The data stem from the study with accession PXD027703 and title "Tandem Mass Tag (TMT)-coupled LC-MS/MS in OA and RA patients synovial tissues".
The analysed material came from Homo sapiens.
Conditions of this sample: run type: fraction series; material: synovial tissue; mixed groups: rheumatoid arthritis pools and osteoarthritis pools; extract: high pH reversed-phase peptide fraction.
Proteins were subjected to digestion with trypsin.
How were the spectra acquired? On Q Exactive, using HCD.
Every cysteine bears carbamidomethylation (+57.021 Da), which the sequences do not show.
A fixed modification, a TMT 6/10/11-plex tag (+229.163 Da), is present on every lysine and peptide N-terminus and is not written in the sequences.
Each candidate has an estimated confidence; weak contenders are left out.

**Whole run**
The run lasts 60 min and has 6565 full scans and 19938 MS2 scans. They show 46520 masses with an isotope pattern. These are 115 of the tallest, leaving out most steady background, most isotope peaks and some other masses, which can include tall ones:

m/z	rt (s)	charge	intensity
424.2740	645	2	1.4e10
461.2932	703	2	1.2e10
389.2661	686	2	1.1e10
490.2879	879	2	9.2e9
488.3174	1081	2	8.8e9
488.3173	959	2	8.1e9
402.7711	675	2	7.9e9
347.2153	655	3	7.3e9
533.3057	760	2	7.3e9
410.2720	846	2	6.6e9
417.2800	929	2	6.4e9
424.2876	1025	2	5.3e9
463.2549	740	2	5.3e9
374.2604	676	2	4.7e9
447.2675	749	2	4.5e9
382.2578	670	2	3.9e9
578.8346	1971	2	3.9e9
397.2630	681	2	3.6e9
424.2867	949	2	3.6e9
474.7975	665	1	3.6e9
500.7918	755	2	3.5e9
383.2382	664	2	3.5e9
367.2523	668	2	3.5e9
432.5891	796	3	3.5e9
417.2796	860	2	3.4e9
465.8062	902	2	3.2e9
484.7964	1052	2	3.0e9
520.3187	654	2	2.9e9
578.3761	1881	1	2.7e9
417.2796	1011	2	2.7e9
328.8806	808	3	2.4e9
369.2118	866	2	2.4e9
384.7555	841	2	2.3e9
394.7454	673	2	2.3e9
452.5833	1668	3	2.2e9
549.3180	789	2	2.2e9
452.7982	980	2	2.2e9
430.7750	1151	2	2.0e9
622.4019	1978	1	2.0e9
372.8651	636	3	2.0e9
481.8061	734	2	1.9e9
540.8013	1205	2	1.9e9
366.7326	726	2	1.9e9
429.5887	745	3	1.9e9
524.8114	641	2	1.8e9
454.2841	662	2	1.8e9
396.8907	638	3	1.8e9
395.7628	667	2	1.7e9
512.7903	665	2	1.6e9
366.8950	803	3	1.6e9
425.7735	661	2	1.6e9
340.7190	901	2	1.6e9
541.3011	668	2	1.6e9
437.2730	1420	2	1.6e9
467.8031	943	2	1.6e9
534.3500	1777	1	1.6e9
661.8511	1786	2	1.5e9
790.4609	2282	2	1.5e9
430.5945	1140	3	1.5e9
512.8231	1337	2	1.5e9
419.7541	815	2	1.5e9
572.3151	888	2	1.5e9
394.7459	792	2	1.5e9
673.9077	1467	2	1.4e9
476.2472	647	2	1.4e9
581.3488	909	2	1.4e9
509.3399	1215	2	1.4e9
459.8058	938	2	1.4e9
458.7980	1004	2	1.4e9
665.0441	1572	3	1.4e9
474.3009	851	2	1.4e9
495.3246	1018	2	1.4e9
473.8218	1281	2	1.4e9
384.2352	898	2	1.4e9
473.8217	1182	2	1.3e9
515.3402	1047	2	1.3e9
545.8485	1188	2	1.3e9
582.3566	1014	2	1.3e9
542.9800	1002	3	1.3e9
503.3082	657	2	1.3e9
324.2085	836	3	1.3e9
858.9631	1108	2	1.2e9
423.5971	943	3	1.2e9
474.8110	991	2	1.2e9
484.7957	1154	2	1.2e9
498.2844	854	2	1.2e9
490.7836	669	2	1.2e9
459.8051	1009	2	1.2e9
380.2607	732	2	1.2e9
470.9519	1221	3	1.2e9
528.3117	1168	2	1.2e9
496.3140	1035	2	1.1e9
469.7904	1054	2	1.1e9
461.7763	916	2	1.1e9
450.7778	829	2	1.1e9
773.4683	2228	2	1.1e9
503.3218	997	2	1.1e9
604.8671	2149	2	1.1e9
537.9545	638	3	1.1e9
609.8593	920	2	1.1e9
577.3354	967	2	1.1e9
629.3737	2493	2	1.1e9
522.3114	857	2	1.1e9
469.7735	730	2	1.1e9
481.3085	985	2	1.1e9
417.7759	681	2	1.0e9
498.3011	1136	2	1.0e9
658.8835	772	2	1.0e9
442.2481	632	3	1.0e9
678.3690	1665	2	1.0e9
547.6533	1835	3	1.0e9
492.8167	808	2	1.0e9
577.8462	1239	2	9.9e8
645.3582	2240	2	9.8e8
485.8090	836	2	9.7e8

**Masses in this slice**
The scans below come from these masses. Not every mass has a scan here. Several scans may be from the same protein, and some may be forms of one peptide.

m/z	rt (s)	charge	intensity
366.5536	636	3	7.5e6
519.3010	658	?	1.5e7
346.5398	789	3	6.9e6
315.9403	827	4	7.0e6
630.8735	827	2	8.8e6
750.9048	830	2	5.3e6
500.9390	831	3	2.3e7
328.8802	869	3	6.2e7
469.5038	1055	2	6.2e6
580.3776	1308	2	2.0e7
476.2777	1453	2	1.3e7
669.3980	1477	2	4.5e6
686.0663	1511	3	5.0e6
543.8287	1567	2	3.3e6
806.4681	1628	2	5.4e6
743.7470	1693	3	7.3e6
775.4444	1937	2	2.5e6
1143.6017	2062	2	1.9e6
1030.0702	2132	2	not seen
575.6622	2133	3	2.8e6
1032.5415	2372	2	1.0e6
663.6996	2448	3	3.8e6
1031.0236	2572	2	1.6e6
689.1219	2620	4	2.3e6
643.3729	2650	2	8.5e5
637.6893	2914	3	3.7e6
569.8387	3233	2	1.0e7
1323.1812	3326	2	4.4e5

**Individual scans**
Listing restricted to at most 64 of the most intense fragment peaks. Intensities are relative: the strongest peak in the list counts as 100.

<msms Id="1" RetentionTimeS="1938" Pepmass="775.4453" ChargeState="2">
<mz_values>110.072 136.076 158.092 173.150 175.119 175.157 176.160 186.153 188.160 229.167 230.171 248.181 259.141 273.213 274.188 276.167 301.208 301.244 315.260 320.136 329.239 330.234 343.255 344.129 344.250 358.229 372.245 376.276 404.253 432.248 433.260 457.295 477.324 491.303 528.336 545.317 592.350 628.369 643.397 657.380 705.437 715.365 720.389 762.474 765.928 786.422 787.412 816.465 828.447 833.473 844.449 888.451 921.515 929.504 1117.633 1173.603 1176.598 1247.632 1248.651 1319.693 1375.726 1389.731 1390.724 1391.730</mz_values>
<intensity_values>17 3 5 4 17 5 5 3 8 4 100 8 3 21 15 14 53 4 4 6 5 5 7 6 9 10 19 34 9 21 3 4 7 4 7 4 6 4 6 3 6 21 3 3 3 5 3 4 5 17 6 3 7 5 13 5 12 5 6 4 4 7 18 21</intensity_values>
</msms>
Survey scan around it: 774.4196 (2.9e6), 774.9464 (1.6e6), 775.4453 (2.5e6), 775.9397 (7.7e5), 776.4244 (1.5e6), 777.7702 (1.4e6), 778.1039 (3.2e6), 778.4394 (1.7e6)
Top candidate: QVAEEWVTK with an M+2 precursor
Match probability: 85%
Competing matches: something unlisted [15%]
Ion assignments: {"376.28": "y1", "477.32": "y2", "762.47": "y4", "358.23": "b1", "457.30": "b2", "528.34": "b3", "657.38": "b4", "786.42": "b5", "330.23": "a1", "765.93": "parent-NH3++", "230.17": "cleaved tag"}

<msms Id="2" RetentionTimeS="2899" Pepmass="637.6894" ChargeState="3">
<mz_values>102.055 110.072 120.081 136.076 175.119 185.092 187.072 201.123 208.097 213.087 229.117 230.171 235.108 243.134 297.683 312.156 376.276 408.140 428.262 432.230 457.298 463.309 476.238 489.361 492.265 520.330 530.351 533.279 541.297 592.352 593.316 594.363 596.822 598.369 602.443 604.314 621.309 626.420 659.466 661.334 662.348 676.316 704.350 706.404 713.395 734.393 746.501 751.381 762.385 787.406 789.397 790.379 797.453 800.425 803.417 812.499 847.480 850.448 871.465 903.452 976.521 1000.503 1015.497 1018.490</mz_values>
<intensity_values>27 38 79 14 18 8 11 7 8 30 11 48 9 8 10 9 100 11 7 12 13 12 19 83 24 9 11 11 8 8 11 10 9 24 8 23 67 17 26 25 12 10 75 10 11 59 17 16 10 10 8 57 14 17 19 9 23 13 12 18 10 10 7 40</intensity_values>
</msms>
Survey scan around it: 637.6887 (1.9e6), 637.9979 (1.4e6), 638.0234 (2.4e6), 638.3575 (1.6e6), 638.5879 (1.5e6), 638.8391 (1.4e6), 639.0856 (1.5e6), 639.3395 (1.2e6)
Top candidate: SDTAGELDFSGLLK
Match probability: 99%
Ion assignments: {"376.28": "y1", "489.36": "y2", "602.44": "y3", "659.47": "y4", "746.50": "y5", "432.23": "b2", "533.28": "b3", "604.31": "b4", "661.33": "b5", "790.38": "b6", "1018.49": "b8", "762.39": "a6", "102.06": "imm. E", "120.08": "imm. F", "230.17": "cleaved tag"}

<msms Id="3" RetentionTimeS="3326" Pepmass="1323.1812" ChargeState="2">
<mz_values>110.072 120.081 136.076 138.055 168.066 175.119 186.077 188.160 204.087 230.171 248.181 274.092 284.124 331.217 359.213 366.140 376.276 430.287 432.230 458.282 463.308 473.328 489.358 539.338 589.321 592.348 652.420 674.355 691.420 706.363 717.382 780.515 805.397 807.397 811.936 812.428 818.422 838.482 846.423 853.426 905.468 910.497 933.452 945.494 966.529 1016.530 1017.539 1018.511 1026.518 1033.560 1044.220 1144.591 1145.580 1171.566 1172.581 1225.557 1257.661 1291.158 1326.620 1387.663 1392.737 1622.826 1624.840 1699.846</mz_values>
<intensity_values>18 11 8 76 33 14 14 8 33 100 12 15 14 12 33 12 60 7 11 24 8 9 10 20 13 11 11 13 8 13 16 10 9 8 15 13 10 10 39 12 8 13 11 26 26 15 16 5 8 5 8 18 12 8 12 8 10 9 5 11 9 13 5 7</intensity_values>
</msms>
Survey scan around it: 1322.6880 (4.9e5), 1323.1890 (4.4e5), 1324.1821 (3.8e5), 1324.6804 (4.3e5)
Top candidate: SDLEMQYETLQEELM(ox)ALK
Match probability: 90%
Ion assignments: {"376.28": "y1", "489.36": "y2", "432.23": "b2", "674.36": "b4", "805.40": "b5", "933.45": "b6", "1225.56": "b8", "1326.62": "b9", "136.08": "imm. Y", "230.17": "cleaved tag"}
Another precursor seems to contribute: EVMQEVAQLSQFDEELYK (2+), giving b2 458.28, y2 539.34, b3 589.32, y3 652.42, b4 717.38, b5 846.42, b6 945.49, b7 1016.53, b8 1144.59

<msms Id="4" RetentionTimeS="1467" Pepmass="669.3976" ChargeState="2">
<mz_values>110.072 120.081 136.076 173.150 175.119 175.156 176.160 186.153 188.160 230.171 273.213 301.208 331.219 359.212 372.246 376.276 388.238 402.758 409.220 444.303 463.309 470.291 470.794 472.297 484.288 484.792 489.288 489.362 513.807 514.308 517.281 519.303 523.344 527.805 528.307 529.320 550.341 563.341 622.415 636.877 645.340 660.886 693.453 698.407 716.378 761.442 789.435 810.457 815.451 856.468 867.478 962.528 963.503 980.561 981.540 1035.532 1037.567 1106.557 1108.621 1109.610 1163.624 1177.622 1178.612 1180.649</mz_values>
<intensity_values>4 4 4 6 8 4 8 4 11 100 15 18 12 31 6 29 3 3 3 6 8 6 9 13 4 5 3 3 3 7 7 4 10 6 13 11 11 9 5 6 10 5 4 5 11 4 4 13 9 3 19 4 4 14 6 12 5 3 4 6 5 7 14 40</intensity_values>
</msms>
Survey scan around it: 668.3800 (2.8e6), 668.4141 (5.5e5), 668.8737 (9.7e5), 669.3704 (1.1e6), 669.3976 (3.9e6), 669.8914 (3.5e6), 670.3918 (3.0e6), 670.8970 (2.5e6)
Top candidate: ASEQAVFK
Match probability: 99%
Ion assignments: {"376.28": "y1", "523.34": "y2", "622.42": "y3", "693.45": "y4", "519.30": "y7++", "301.21": "b1", "388.24": "b2", "517.28": "b3", "645.34": "b4", "716.38": "b5", "815.45": "b6", "962.53": "b7", "273.21": "a1", "489.29": "a3", "660.89": "parent-NH3++", "120.08": "imm. F", "230.17": "cleaved tag"}
Another precursor seems to contribute: ELGPYSSK (2+), giving y2 463.31, b2 472.30, b3 529.32, y3 550.34, b5 789.44, y5 810.46, y6 867.48, b7 963.50, y7 980.56

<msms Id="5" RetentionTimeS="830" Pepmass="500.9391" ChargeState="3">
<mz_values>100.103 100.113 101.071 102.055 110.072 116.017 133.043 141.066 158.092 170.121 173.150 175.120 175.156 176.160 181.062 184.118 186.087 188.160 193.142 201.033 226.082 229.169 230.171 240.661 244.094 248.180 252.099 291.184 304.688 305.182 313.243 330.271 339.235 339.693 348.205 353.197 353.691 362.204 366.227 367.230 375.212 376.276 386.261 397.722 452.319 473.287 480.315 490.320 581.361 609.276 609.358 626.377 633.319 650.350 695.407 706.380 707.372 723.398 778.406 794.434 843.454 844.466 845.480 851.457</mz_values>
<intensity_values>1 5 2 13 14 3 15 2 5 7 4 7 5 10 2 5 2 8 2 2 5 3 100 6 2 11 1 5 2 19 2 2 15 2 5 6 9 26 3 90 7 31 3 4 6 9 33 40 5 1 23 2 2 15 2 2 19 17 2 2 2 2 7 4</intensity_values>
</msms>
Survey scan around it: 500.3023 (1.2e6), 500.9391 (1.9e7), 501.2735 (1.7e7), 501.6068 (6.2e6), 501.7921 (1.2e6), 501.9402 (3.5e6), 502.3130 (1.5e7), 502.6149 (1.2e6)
Top candidate: HLENAGCNK
Match probability: 99%
Ion assignments: {"376.28": "y1", "490.32": "y2", "650.35": "y3", "707.37": "y4", "778.41": "y5", "367.23": "b1", "184.12": "b1++", "480.32": "b2", "240.66": "b2++", "609.36": "b3", "305.18": "b3++", "723.40": "b4", "362.20": "b4++", "794.43": "b5", "397.72": "b5++", "851.46": "b6", "633.32": "y3-NH3", "706.38": "b4-NH3", "353.20": "b4-H2O++", "353.69": "b4-NH3++", "339.24": "a1", "452.32": "a2", "581.36": "a3", "695.41": "a4", "158.09": "int NA-CO", "186.09": "int NA", "226.08": "int EN-H2O", "244.09": "int EN", "102.06": "imm. E", "110.07": "imm. H", "133.04": "imm. C(cam)", "230.17": "cleaved tag"}

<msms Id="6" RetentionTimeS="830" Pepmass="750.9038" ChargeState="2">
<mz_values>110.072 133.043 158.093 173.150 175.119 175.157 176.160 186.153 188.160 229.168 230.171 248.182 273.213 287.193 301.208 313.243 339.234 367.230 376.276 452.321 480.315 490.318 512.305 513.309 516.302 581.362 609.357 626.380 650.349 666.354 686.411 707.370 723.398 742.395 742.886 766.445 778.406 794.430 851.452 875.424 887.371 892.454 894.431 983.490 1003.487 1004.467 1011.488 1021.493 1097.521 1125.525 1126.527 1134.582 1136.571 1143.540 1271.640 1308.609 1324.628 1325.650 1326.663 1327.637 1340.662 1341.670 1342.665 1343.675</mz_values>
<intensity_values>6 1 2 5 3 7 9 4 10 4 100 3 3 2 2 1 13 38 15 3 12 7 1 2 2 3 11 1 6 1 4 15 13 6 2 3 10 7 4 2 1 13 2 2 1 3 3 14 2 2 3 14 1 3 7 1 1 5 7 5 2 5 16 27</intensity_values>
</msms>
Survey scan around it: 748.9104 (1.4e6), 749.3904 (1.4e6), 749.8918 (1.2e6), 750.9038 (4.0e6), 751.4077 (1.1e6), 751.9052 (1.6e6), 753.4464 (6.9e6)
Same neutral mass as scan 5, in a different charge state and at about the same time. Recurring here: that scan's b4, b5, b6, y1, y2, y3, y4 and y5.
Top candidate: HLENAGCNK
Match probability: 99%
Ion assignments: {"376.28": "y1", "490.32": "y2", "650.35": "y3", "707.37": "y4", "778.41": "y5", "892.45": "y6", "1021.49": "y7", "1134.58": "y8", "367.23": "b1", "480.32": "b2", "609.36": "b3", "723.40": "b4", "794.43": "b5", "851.45": "b6", "1011.49": "b7", "1125.53": "b8", "875.42": "y6-NH3", "1003.49": "y7-H2O", "1004.47": "y7-NH3", "339.23": "a1", "452.32": "a2", "581.36": "a3", "766.45": "a5", "983.49": "a7", "742.40": "parent-NH3++", "110.07": "imm. H", "133.04": "imm. C(cam)", "230.17": "cleaved tag"}

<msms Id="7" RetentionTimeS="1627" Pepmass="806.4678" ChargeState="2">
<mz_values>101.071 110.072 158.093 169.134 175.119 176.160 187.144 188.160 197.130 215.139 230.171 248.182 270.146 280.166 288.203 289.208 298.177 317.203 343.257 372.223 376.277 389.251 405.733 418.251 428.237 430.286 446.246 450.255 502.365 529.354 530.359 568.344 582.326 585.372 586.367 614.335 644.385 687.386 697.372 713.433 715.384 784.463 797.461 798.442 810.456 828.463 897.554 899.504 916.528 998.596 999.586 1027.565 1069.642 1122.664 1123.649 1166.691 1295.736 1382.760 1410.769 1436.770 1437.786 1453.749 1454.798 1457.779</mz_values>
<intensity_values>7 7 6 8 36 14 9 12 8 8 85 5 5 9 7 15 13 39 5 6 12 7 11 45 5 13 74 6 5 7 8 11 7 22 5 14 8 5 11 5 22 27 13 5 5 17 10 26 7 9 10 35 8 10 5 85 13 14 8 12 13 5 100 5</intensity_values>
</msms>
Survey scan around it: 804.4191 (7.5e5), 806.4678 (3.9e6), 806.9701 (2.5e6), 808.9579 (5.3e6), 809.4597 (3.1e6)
Top candidate: SEPATLAQPVTIR
Match probability: 99%
Ion assignments: {"175.12": "y1", "288.20": "y2", "389.25": "y3", "585.37": "y5", "713.43": "y6", "784.46": "y7", "897.55": "y8", "998.60": "y9", "1069.64": "y10", "1166.69": "y11", "1295.74": "y12", "317.20": "b1", "446.25": "b2", "614.34": "b4", "715.38": "b5", "828.46": "b6", "899.50": "b7", "1027.57": "b8", "158.09": "y1-NH3", "372.22": "y3-NH3", "568.34": "y5-NH3", "428.24": "b2-H2O", "697.37": "b5-H2O", "810.46": "b6-H2O", "289.21": "a1", "418.25": "a2", "687.39": "a5", "797.46": "parent-H2O++", "169.13": "int PV-CO", "187.14": "int TL-CO", "197.13": "int PV", "215.14": "int TL", "270.15": "int PAT", "280.17": "int PVT-H2O", "298.18": "int PVT", "582.33": "int PATLAQ", "101.07": "imm. Q", "230.17": "cleaved tag"}

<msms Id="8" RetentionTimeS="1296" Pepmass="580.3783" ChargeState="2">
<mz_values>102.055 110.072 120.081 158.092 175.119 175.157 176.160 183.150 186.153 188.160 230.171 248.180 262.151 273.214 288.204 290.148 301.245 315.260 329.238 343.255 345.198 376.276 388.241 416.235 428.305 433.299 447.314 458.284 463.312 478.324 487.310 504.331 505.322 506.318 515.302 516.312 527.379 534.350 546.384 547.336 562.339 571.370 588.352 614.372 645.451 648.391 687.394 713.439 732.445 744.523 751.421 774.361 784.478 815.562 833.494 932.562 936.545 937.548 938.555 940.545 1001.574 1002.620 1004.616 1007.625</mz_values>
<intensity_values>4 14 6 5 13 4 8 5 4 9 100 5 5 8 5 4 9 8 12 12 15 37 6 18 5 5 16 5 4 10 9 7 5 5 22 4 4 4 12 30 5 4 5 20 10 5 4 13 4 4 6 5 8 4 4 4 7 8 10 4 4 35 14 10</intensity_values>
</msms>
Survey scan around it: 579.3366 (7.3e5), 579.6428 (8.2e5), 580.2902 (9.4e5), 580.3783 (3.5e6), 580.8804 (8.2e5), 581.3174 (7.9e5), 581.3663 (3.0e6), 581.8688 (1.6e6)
Top candidate: DAVVVAK
Match probability: 99%
Ion assignments: {"376.28": "y1", "447.31": "y2", "546.38": "y3", "645.45": "y4", "744.52": "y5", "815.56": "y6", "345.20": "b1", "416.24": "b2", "515.30": "b3", "614.37": "b4", "713.44": "b5", "784.48": "b6", "388.24": "a2", "487.31": "a3", "571.37": "parent-H2O++", "230.17": "cleaved tag"}

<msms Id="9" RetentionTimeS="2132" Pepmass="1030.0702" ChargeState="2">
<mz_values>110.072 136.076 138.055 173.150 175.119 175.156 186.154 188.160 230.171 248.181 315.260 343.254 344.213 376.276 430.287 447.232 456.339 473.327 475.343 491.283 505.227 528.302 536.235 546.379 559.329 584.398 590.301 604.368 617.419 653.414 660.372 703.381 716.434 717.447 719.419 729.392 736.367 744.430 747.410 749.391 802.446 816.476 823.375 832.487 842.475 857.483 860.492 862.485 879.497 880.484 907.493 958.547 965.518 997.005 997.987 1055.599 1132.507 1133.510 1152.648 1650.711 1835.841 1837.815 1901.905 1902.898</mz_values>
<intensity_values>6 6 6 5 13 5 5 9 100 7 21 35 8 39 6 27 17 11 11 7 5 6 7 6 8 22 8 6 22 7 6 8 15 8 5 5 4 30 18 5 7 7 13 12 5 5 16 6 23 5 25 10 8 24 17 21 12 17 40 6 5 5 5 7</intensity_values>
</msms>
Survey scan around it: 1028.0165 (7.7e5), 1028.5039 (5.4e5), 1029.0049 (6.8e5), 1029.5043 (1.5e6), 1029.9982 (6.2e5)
Top candidate: LLQCYPPPEDAAVK
Match probability: 99%
Ion assignments: {"376.28": "y1", "475.34": "y2", "546.38": "y3", "617.42": "y4", "958.55": "y7", "1055.60": "y8", "528.30": "y8++", "1152.65": "y9", "343.25": "b1", "456.34": "b2", "584.40": "b3", "744.43": "b4", "907.49": "b5", "315.26": "a1", "716.43": "a4", "879.50": "a5", "536.24": "int PPPED", "136.08": "imm. Y", "230.17": "cleaved tag"}

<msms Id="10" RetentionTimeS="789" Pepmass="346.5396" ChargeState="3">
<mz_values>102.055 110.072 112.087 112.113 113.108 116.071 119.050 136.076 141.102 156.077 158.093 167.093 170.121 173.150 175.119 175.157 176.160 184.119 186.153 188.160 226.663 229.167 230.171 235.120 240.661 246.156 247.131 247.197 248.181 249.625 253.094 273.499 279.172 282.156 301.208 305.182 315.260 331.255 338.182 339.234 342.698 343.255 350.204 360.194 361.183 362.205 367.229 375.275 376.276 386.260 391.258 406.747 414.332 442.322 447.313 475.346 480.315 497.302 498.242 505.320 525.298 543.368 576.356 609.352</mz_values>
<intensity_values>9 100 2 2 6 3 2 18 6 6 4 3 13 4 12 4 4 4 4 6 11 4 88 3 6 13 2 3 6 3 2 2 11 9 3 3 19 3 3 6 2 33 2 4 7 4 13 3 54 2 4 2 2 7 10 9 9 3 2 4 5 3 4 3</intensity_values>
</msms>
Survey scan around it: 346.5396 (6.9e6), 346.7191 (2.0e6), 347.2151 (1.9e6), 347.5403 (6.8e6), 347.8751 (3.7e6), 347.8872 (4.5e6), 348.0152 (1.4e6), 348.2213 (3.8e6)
Top candidate: unknown

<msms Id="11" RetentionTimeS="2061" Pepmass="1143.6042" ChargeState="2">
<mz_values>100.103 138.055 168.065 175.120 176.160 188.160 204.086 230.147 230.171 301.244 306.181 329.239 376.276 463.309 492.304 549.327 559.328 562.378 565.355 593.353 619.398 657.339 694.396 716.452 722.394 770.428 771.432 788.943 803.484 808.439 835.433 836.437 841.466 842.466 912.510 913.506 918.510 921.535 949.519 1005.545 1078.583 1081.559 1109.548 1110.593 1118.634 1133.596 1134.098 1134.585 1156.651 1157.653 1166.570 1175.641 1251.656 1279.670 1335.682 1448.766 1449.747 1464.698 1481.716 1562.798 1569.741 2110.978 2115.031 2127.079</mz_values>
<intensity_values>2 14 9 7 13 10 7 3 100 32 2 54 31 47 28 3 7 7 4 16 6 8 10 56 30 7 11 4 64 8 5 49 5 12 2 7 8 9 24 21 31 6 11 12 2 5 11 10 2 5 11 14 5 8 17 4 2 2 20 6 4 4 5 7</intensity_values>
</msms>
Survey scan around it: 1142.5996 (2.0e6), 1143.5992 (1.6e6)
Top candidate: VYTENICGLSDSPGVSK with an M+2 precursor
Match probability: 99%
Ion assignments: {"376.28": "y1", "463.31": "y2", "562.38": "y3", "619.40": "y4", "716.45": "y5", "803.48": "y6", "918.51": "y7", "1005.55": "y8", "1118.63": "y9", "1175.64": "y10", "1335.68": "y11", "1448.77": "y12", "1562.80": "y13", "329.24": "b1", "492.30": "b2", "593.35": "b3", "722.39": "b4", "836.44": "b5", "949.52": "b6", "1109.55": "b7", "1166.57": "b8", "1481.72": "b11", "1464.70": "b11-NH3", "301.24": "a1", "565.36": "a3", "694.40": "a4", "808.44": "a5", "1081.56": "a7", "1133.60": "parent-H2O++", "1134.10": "parent-NH3++", "230.17": "cleaved tag"}

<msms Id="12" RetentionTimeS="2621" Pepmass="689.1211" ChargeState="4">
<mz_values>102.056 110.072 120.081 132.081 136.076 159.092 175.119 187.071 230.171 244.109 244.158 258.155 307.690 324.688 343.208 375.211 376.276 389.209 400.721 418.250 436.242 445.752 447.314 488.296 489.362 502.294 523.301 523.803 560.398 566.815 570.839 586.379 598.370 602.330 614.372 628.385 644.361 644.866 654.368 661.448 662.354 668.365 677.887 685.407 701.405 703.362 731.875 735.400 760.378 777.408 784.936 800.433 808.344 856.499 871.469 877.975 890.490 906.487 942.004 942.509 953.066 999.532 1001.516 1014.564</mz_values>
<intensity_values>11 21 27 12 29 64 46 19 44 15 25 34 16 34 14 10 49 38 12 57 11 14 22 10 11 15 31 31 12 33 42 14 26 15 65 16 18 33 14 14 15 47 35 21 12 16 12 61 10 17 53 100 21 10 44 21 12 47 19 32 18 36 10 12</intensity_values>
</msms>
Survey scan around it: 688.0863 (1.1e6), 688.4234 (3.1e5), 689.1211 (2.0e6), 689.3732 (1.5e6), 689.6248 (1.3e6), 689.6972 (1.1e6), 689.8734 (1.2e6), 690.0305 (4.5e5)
Top candidate: TSPVADAAGWVDVDKETLQHR
Match probability: 99%
Ion assignments: {"175.12": "y1", "654.37": "y5", "570.84": "y7++", "677.89": "y9++", "735.40": "y10++", "784.94": "y11++", "877.98": "y12++", "906.49": "y13++", "942.00": "y14++", "418.25": "b2", "614.37": "b4", "685.41": "b5", "800.43": "b6", "871.47": "b7", "942.51": "b8", "999.53": "b9", "586.38": "a4", "187.07": "int AD", "244.11": "int GW", "701.41": "int VDKE", "102.06": "imm. E", "110.07": "imm. H", "159.09": "imm. W", "230.17": "cleaved tag"}

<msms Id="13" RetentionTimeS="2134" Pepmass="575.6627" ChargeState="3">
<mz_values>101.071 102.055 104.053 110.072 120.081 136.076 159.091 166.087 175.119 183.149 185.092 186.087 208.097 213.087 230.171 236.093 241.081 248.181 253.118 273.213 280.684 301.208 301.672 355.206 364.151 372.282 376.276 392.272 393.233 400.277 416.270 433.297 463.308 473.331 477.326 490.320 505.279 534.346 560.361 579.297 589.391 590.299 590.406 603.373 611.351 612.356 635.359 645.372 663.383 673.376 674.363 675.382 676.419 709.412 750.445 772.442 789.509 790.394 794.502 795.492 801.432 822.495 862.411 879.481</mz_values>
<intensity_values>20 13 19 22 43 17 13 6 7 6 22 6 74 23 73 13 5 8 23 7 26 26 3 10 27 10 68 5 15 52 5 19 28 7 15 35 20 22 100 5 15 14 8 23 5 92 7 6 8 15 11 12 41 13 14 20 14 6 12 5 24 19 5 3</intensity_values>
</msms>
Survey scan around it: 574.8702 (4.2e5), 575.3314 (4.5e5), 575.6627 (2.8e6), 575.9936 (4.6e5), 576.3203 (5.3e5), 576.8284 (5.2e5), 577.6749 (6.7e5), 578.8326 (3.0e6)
Top candidate: AVPDPLMPDPSK
Match probability: 99%
Ion assignments: {"376.28": "y1", "463.31": "y2", "560.36": "y3", "280.68": "y3++", "675.38": "y4", "772.44": "y5", "301.21": "b1", "400.28": "b2", "612.36": "b4", "709.41": "b5", "822.50": "b6", "273.21": "a1", "372.28": "a2", "794.50": "a6", "104.05": "imm. M", "230.17": "cleaved tag"}

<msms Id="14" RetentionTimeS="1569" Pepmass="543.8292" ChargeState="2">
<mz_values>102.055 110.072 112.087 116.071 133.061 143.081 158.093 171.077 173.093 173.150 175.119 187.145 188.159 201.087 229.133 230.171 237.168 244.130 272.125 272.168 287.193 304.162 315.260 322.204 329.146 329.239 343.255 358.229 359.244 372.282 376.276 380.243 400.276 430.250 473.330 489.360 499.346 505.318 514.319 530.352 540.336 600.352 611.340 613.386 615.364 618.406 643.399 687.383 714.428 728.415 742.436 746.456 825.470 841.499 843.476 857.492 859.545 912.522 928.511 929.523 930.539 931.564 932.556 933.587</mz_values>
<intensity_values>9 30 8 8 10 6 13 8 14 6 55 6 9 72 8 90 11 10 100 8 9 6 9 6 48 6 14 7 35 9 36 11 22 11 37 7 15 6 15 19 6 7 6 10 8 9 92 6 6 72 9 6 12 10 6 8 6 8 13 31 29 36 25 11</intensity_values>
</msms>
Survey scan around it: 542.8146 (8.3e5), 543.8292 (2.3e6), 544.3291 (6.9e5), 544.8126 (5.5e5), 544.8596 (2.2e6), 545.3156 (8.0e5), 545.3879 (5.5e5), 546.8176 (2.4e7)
Top candidate: GLVNDLAR
Match probability: 99%
Ion assignments: {"175.12": "y1", "359.24": "y3", "687.38": "y6", "287.19": "b1", "400.28": "b2", "499.35": "b3", "613.39": "b4", "728.42": "b5", "841.50": "b6", "158.09": "y1-NH3", "229.13": "y2-NH3", "372.28": "a2", "329.15": "int VND", "112.09": "imm. R-NH3", "230.17": "cleaved tag"}

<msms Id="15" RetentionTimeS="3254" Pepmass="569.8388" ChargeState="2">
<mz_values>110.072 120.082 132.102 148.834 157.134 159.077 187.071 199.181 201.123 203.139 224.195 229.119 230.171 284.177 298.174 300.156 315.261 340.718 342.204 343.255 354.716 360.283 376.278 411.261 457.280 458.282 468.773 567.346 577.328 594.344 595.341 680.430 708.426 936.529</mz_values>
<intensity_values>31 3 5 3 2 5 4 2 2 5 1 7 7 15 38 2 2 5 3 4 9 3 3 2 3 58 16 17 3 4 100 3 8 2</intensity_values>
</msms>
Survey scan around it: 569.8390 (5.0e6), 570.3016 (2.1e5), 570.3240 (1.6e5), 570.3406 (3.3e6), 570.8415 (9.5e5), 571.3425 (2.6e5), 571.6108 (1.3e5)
Top candidate: IDHILDAL
Match probability: 99%
Ion assignments: {"132.10": "y1", "203.14": "y2", "343.26": "b1", "458.28": "b2", "595.34": "b3", "708.43": "b4", "354.72": "b4++", "411.26": "b5++", "936.53": "b6", "468.77": "b6++", "300.16": "y3-H2O", "577.33": "b3-H2O", "315.26": "a1", "567.35": "a3", "680.43": "a4", "159.08": "int DA-CO", "187.07": "int DA", "201.12": "int LD-CO", "229.12": "int LD", "342.20": "int ILD", "110.07": "imm. H", "230.17": "cleaved tag"}

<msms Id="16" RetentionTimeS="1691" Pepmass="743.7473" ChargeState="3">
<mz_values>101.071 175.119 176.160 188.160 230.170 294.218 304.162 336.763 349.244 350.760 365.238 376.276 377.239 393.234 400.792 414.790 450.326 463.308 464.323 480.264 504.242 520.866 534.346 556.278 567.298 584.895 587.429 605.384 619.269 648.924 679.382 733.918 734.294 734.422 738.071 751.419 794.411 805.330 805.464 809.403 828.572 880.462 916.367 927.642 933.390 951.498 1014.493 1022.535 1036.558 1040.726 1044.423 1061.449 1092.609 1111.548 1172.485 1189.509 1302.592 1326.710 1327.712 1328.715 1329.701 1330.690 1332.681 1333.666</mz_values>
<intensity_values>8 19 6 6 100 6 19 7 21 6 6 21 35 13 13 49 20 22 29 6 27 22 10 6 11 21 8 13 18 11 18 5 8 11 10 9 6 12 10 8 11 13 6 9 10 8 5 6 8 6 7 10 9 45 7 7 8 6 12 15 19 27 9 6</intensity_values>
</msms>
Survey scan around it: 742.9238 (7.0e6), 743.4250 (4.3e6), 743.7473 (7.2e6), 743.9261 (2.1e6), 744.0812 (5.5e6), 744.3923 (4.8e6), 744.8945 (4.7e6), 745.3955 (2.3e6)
Top candidate: KIQVLQQQADDAEER
Match probability: 99%
Ion assignments: {"175.12": "y1", "304.16": "y2", "504.24": "y4", "619.27": "y5", "734.29": "y6", "805.33": "y7", "933.39": "y8", "1061.45": "y9", "1189.51": "y10", "1302.59": "y11", "587.43": "b1", "294.22": "b1++", "350.76": "b2++", "828.57": "b3", "414.79": "b3++", "927.64": "b4", "464.32": "b4++", "1040.73": "b5", "520.87": "b5++", "584.90": "b6++", "648.92": "b7++", "916.37": "y8-NH3", "1044.42": "y9-NH3", "1172.49": "y10-NH3", "738.07": "parent-NH3+++", "101.07": "imm. Q", "230.17": "cleaved tag"}
Another precursor seems to contribute: YSSLAEAASK (2+), giving y1 376.28, y2 463.31, b2 480.26, y3 534.35, b3 567.30, y4 605.38, y5 734.42, b5 751.42, y6 805.46, b6 880.46, b7 951.50, b8 1022.54, y9 1092.61

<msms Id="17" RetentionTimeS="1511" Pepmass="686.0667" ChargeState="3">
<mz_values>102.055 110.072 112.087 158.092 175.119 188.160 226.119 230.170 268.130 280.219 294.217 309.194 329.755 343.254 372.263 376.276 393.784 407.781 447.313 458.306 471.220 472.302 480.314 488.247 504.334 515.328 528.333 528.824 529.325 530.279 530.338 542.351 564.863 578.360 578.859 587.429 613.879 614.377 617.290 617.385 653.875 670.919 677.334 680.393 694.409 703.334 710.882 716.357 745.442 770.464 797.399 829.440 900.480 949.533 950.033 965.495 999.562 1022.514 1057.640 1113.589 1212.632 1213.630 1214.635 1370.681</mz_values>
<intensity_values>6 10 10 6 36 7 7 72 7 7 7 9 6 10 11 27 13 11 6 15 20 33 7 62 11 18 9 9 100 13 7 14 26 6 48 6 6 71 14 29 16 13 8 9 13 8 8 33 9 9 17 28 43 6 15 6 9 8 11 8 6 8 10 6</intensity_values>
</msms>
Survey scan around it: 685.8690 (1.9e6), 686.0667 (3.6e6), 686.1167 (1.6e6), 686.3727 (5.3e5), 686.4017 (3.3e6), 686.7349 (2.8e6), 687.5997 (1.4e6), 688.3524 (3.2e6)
Top candidate: KVGAENVAIVEPSER
Match probability: 99%
Ion assignments: {"175.12": "y1", "488.25": "y4", "617.29": "y5", "716.36": "y6", "829.44": "y7", "900.48": "y8", "1113.59": "y10", "1370.68": "y13", "587.43": "b1", "294.22": "b1++", "372.26": "b3++", "407.78": "b4++", "472.30": "b5++", "1057.64": "b6", "529.33": "b6++", "578.86": "b7++", "614.38": "b8++", "670.92": "b9++", "158.09": "y1-NH3", "471.22": "y4-NH3", "677.33": "y13-NH3++", "680.39": "parent-NH3+++", "102.06": "imm. E", "112.09": "imm. R-NH3", "230.17": "cleaved tag"}

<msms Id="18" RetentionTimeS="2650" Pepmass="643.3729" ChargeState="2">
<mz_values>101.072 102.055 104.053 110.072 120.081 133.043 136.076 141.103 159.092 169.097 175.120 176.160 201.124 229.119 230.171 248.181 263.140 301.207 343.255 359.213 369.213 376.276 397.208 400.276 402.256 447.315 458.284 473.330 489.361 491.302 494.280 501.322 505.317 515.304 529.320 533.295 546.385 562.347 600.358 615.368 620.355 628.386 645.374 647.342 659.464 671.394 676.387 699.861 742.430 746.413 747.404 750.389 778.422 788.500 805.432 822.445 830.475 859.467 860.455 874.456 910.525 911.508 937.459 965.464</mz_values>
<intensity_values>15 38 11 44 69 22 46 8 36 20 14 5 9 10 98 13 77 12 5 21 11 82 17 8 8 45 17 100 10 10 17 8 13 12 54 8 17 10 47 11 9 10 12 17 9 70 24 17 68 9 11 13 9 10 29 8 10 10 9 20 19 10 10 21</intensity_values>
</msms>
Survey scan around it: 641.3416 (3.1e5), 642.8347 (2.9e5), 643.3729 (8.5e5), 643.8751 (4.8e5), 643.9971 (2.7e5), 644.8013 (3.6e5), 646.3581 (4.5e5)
Top candidate: EVAAAAPALPF
Match probability: 99%
Ion assignments: {"263.14": "y2", "359.21": "b1", "458.28": "b2", "529.32": "b3", "600.36": "b4", "671.39": "b5", "742.43": "b6", "910.53": "b8", "501.32": "a3", "102.06": "imm. E", "120.08": "imm. F", "230.17": "cleaved tag"}

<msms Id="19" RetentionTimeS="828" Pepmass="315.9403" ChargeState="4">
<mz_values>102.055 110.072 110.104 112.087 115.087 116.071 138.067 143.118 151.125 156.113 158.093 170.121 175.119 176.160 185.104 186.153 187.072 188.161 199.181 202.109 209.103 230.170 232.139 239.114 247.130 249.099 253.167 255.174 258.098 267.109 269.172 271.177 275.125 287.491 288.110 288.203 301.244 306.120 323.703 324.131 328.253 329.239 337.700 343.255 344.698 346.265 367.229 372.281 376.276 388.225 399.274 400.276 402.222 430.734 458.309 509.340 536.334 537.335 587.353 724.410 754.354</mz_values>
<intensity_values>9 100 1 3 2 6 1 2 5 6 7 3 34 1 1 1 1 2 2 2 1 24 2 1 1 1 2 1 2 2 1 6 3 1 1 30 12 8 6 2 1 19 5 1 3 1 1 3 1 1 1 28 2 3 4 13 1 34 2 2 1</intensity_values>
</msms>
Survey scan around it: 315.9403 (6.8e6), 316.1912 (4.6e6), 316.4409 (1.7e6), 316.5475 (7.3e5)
Top candidate: VAHHEGLIR
Match probability: 99%
Ion assignments: {"175.12": "y1", "288.20": "y2", "458.31": "y4", "587.35": "y5", "724.41": "y6", "329.24": "b1", "400.28": "b2", "537.34": "b3", "269.17": "b3++", "337.70": "b4++", "402.22": "b5++", "430.73": "b6++", "287.49": "b6+++", "158.09": "y1-NH3", "271.18": "y2-NH3", "301.24": "a1", "372.28": "a2", "509.34": "a3", "187.07": "int EG", "209.10": "int AH", "239.11": "int HE-CO", "247.13": "int HH-CO", "249.10": "int HE-H2O", "267.11": "int HE", "275.13": "int HH", "306.12": "int HEG-H2O", "324.13": "int HEG", "102.06": "imm. E", "110.07": "imm. H", "112.09": "imm. R-NH3", "230.17": "cleaved tag"}

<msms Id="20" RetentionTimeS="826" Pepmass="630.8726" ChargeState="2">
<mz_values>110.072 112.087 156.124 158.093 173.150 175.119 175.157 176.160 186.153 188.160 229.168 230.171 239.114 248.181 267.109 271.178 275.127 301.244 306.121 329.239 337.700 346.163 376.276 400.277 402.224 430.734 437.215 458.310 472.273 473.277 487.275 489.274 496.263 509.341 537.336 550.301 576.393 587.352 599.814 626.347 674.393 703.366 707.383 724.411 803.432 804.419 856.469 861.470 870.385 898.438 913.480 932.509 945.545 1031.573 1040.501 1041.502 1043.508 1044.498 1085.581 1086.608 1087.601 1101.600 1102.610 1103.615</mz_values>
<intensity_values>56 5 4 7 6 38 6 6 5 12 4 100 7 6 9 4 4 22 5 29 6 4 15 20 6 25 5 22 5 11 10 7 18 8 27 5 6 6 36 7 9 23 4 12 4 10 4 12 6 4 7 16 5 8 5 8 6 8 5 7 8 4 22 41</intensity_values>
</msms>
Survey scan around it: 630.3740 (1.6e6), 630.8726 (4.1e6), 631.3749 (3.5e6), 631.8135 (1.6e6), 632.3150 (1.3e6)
The same neutral mass as scan 19, at another charge and at about the same time. The peaks in common include that scan's b3, b4++, b5++, b6++, y1, y4, y5 and y6.
Top candidate: VAHHEGLIR
Match probability: 99%
Ion assignments: {"175.12": "y1", "458.31": "y4", "587.35": "y5", "724.41": "y6", "861.47": "y7", "932.51": "y8", "329.24": "b1", "400.28": "b2", "537.34": "b3", "674.39": "b4", "337.70": "b4++", "803.43": "b5", "402.22": "b5++", "430.73": "b6++", "487.28": "b7++", "158.09": "y1-NH3", "271.18": "y2-NH3", "707.38": "y6-NH3", "301.24": "a1", "509.34": "a3", "239.11": "int HE-CO", "267.11": "int HE", "275.13": "int HH", "346.16": "int AHH", "437.22": "int HEGL", "110.07": "imm. H", "112.09": "imm. R-NH3", "230.17": "cleaved tag"}

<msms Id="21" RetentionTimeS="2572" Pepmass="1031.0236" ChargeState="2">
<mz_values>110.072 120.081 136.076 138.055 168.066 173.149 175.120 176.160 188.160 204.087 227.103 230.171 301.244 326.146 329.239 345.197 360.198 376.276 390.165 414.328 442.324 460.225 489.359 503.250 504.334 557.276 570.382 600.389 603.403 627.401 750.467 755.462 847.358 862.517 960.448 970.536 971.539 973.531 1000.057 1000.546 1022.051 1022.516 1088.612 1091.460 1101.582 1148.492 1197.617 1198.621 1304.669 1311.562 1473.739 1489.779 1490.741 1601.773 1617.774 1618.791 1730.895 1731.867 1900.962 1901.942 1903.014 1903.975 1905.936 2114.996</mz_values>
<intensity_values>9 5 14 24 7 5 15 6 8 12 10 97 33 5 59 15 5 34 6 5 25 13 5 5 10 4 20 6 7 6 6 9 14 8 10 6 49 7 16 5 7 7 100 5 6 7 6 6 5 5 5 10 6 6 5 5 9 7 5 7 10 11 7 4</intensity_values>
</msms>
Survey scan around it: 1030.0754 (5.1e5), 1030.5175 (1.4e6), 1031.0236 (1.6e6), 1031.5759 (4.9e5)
Top candidate: DDGNSEIMGYFVQK
Match probability: 99%
Ion assignments: {"376.28": "y1", "504.33": "y2", "603.40": "y3", "750.47": "y4", "1101.58": "y7", "345.20": "b1", "460.23": "b2", "847.36": "b6", "960.45": "b7", "1148.49": "b9", "1311.56": "b10", "1022.52": "parent-NH3++", "120.08": "imm. F", "136.08": "imm. Y", "230.17": "cleaved tag"}

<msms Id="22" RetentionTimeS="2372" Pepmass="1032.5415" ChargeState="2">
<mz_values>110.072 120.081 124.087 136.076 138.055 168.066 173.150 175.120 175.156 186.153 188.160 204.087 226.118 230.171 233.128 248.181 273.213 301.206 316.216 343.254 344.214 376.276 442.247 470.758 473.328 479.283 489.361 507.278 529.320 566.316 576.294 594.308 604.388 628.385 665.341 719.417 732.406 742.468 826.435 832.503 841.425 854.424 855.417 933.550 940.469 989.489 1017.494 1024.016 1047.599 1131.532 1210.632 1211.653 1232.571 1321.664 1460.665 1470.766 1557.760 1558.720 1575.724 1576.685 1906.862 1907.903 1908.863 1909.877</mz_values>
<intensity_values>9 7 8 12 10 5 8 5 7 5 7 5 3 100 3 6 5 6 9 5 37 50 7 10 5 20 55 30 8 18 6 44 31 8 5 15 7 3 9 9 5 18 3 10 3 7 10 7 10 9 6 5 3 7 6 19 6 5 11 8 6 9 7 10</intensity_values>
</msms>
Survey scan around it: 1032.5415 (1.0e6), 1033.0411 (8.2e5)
Top candidate: NYSPYYNTIDDLK
Match probability: 99%
Ion assignments: {"376.28": "y1", "489.36": "y2", "604.39": "y3", "719.42": "y4", "832.50": "y5", "933.55": "y6", "1047.60": "y7", "1210.63": "y8", "1470.77": "y10", "344.21": "b1", "507.28": "b2", "594.31": "b3", "854.42": "b5", "1017.49": "b6", "1131.53": "b7", "1232.57": "b8", "1575.72": "b11", "576.29": "b3-H2O", "316.22": "a1", "479.28": "a2", "566.32": "a3", "826.44": "a5", "989.49": "a6", "1024.02": "parent-NH3++", "136.08": "imm. Y", "230.17": "cleaved tag"}

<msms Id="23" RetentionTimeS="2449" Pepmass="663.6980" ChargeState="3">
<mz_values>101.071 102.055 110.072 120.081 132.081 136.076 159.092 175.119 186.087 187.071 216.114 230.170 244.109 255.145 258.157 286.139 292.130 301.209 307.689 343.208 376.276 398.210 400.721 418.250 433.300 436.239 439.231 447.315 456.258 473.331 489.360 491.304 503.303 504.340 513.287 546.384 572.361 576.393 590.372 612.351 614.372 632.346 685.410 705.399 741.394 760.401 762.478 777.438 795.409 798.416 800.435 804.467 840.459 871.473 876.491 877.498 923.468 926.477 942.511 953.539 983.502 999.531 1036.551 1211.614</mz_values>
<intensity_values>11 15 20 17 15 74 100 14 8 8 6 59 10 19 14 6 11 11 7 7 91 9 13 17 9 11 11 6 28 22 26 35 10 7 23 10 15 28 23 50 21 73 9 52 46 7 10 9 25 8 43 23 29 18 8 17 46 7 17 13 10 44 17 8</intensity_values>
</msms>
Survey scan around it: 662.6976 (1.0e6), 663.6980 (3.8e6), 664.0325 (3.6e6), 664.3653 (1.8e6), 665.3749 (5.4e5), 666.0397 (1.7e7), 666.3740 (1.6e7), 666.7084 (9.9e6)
Against scan 12, the neutral mass is about 764.38 Da lighter. The peaks in common include that scan's b2, b4, b5, b6, b7, b8 and b9.
Top candidate: TSPVADAAGWVDVDK
Match probability: 99%
Ion assignments: {"376.28": "y1", "491.30": "y2", "590.37": "y3", "705.40": "y4", "804.47": "y5", "418.25": "b2", "614.37": "b4", "685.41": "b5", "800.44": "b6", "871.47": "b7", "942.51": "b8", "999.53": "b9", "572.36": "y3-H2O", "286.14": "int VAD", "159.09": "imm. W", "230.17": "cleaved tag"}

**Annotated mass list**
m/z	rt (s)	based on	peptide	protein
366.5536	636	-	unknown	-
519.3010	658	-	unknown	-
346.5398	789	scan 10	unknown	-
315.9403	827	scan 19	VAHHEGLIR	SWAP70
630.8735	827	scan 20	VAHHEGLIR	SWAP70
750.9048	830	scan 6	HLENAGCNK	LCP1
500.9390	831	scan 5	HLENAGCNK	LCP1
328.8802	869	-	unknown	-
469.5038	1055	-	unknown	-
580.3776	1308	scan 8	DAVVVAK	MYBPC2
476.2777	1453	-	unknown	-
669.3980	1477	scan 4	ASEQAVFK	MYBPC2
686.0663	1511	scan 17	KVGAENVAIVEPSER	SQOR
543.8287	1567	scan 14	GLVNDLAR	HUWE1
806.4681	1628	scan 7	SEPATLAQPVTIR	MYBPC2
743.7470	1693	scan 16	KIQVLQQQADDAEER	TPM3 (or a close relative)
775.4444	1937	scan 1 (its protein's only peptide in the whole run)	QVAEEWVTK with an M+2 precursor	NPL (rests on one peptide)
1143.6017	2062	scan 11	VYTENICGLSDSPGVSK with an M+2 precursor	MYBPC2
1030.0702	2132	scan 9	LLQCYPPPEDAAVK	AP2A1
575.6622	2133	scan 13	AVPDPLMPDPSK	PRKRA
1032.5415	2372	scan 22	NYSPYYNTIDDLK	KRT9 (or a close relative), a contaminant
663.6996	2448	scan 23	TSPVADAAGWVDVDK	SQOR
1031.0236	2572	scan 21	DDGNSEIMGYFVQK	MYBPC2
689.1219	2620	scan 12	TSPVADAAGWVDVDKETLQHR	SQOR
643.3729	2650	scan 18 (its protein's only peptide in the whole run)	EVAAAAPALPF	NPL (rests on one peptide)
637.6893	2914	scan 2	SDTAGELDFSGLLK	MYBPC2
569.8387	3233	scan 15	IDHILDAL	RPN1
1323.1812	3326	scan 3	SDLEMQYETLQEELM(ox)ALK	KRT9 (or a close relative), a contaminant

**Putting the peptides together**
- Scans 1 and 18: 2 peptides of N-acetylneuraminate lyase (NPL, Q9BXD5). These scans cover residues 65-73 and 130-140 of its 320 residues.
- Scans 2, 4, 7, 8, 11 and 21: 6 peptides of Myosin-binding protein C, fast-type (MYBPC2, Q14324). These scans cover residues 68-74, 176-189, 452-459, 820-832, 958-971 and 1006-1022 of its 1141 residues.
- Scans 3 and 22: 2 peptides of Keratin, type I cytoskeletal 9 (KRT9, P35527), a common contaminant. These scans cover residues 200-212 and 272-289 of its 623 residues.
- Scans 12, 17 and 23: 3 peptides of Sulfide:quinone oxidoreductase, mitochondrial (SQOR, Q9Y6N5). These scans cover residues 65-79 and 306-326 of its 450 residues.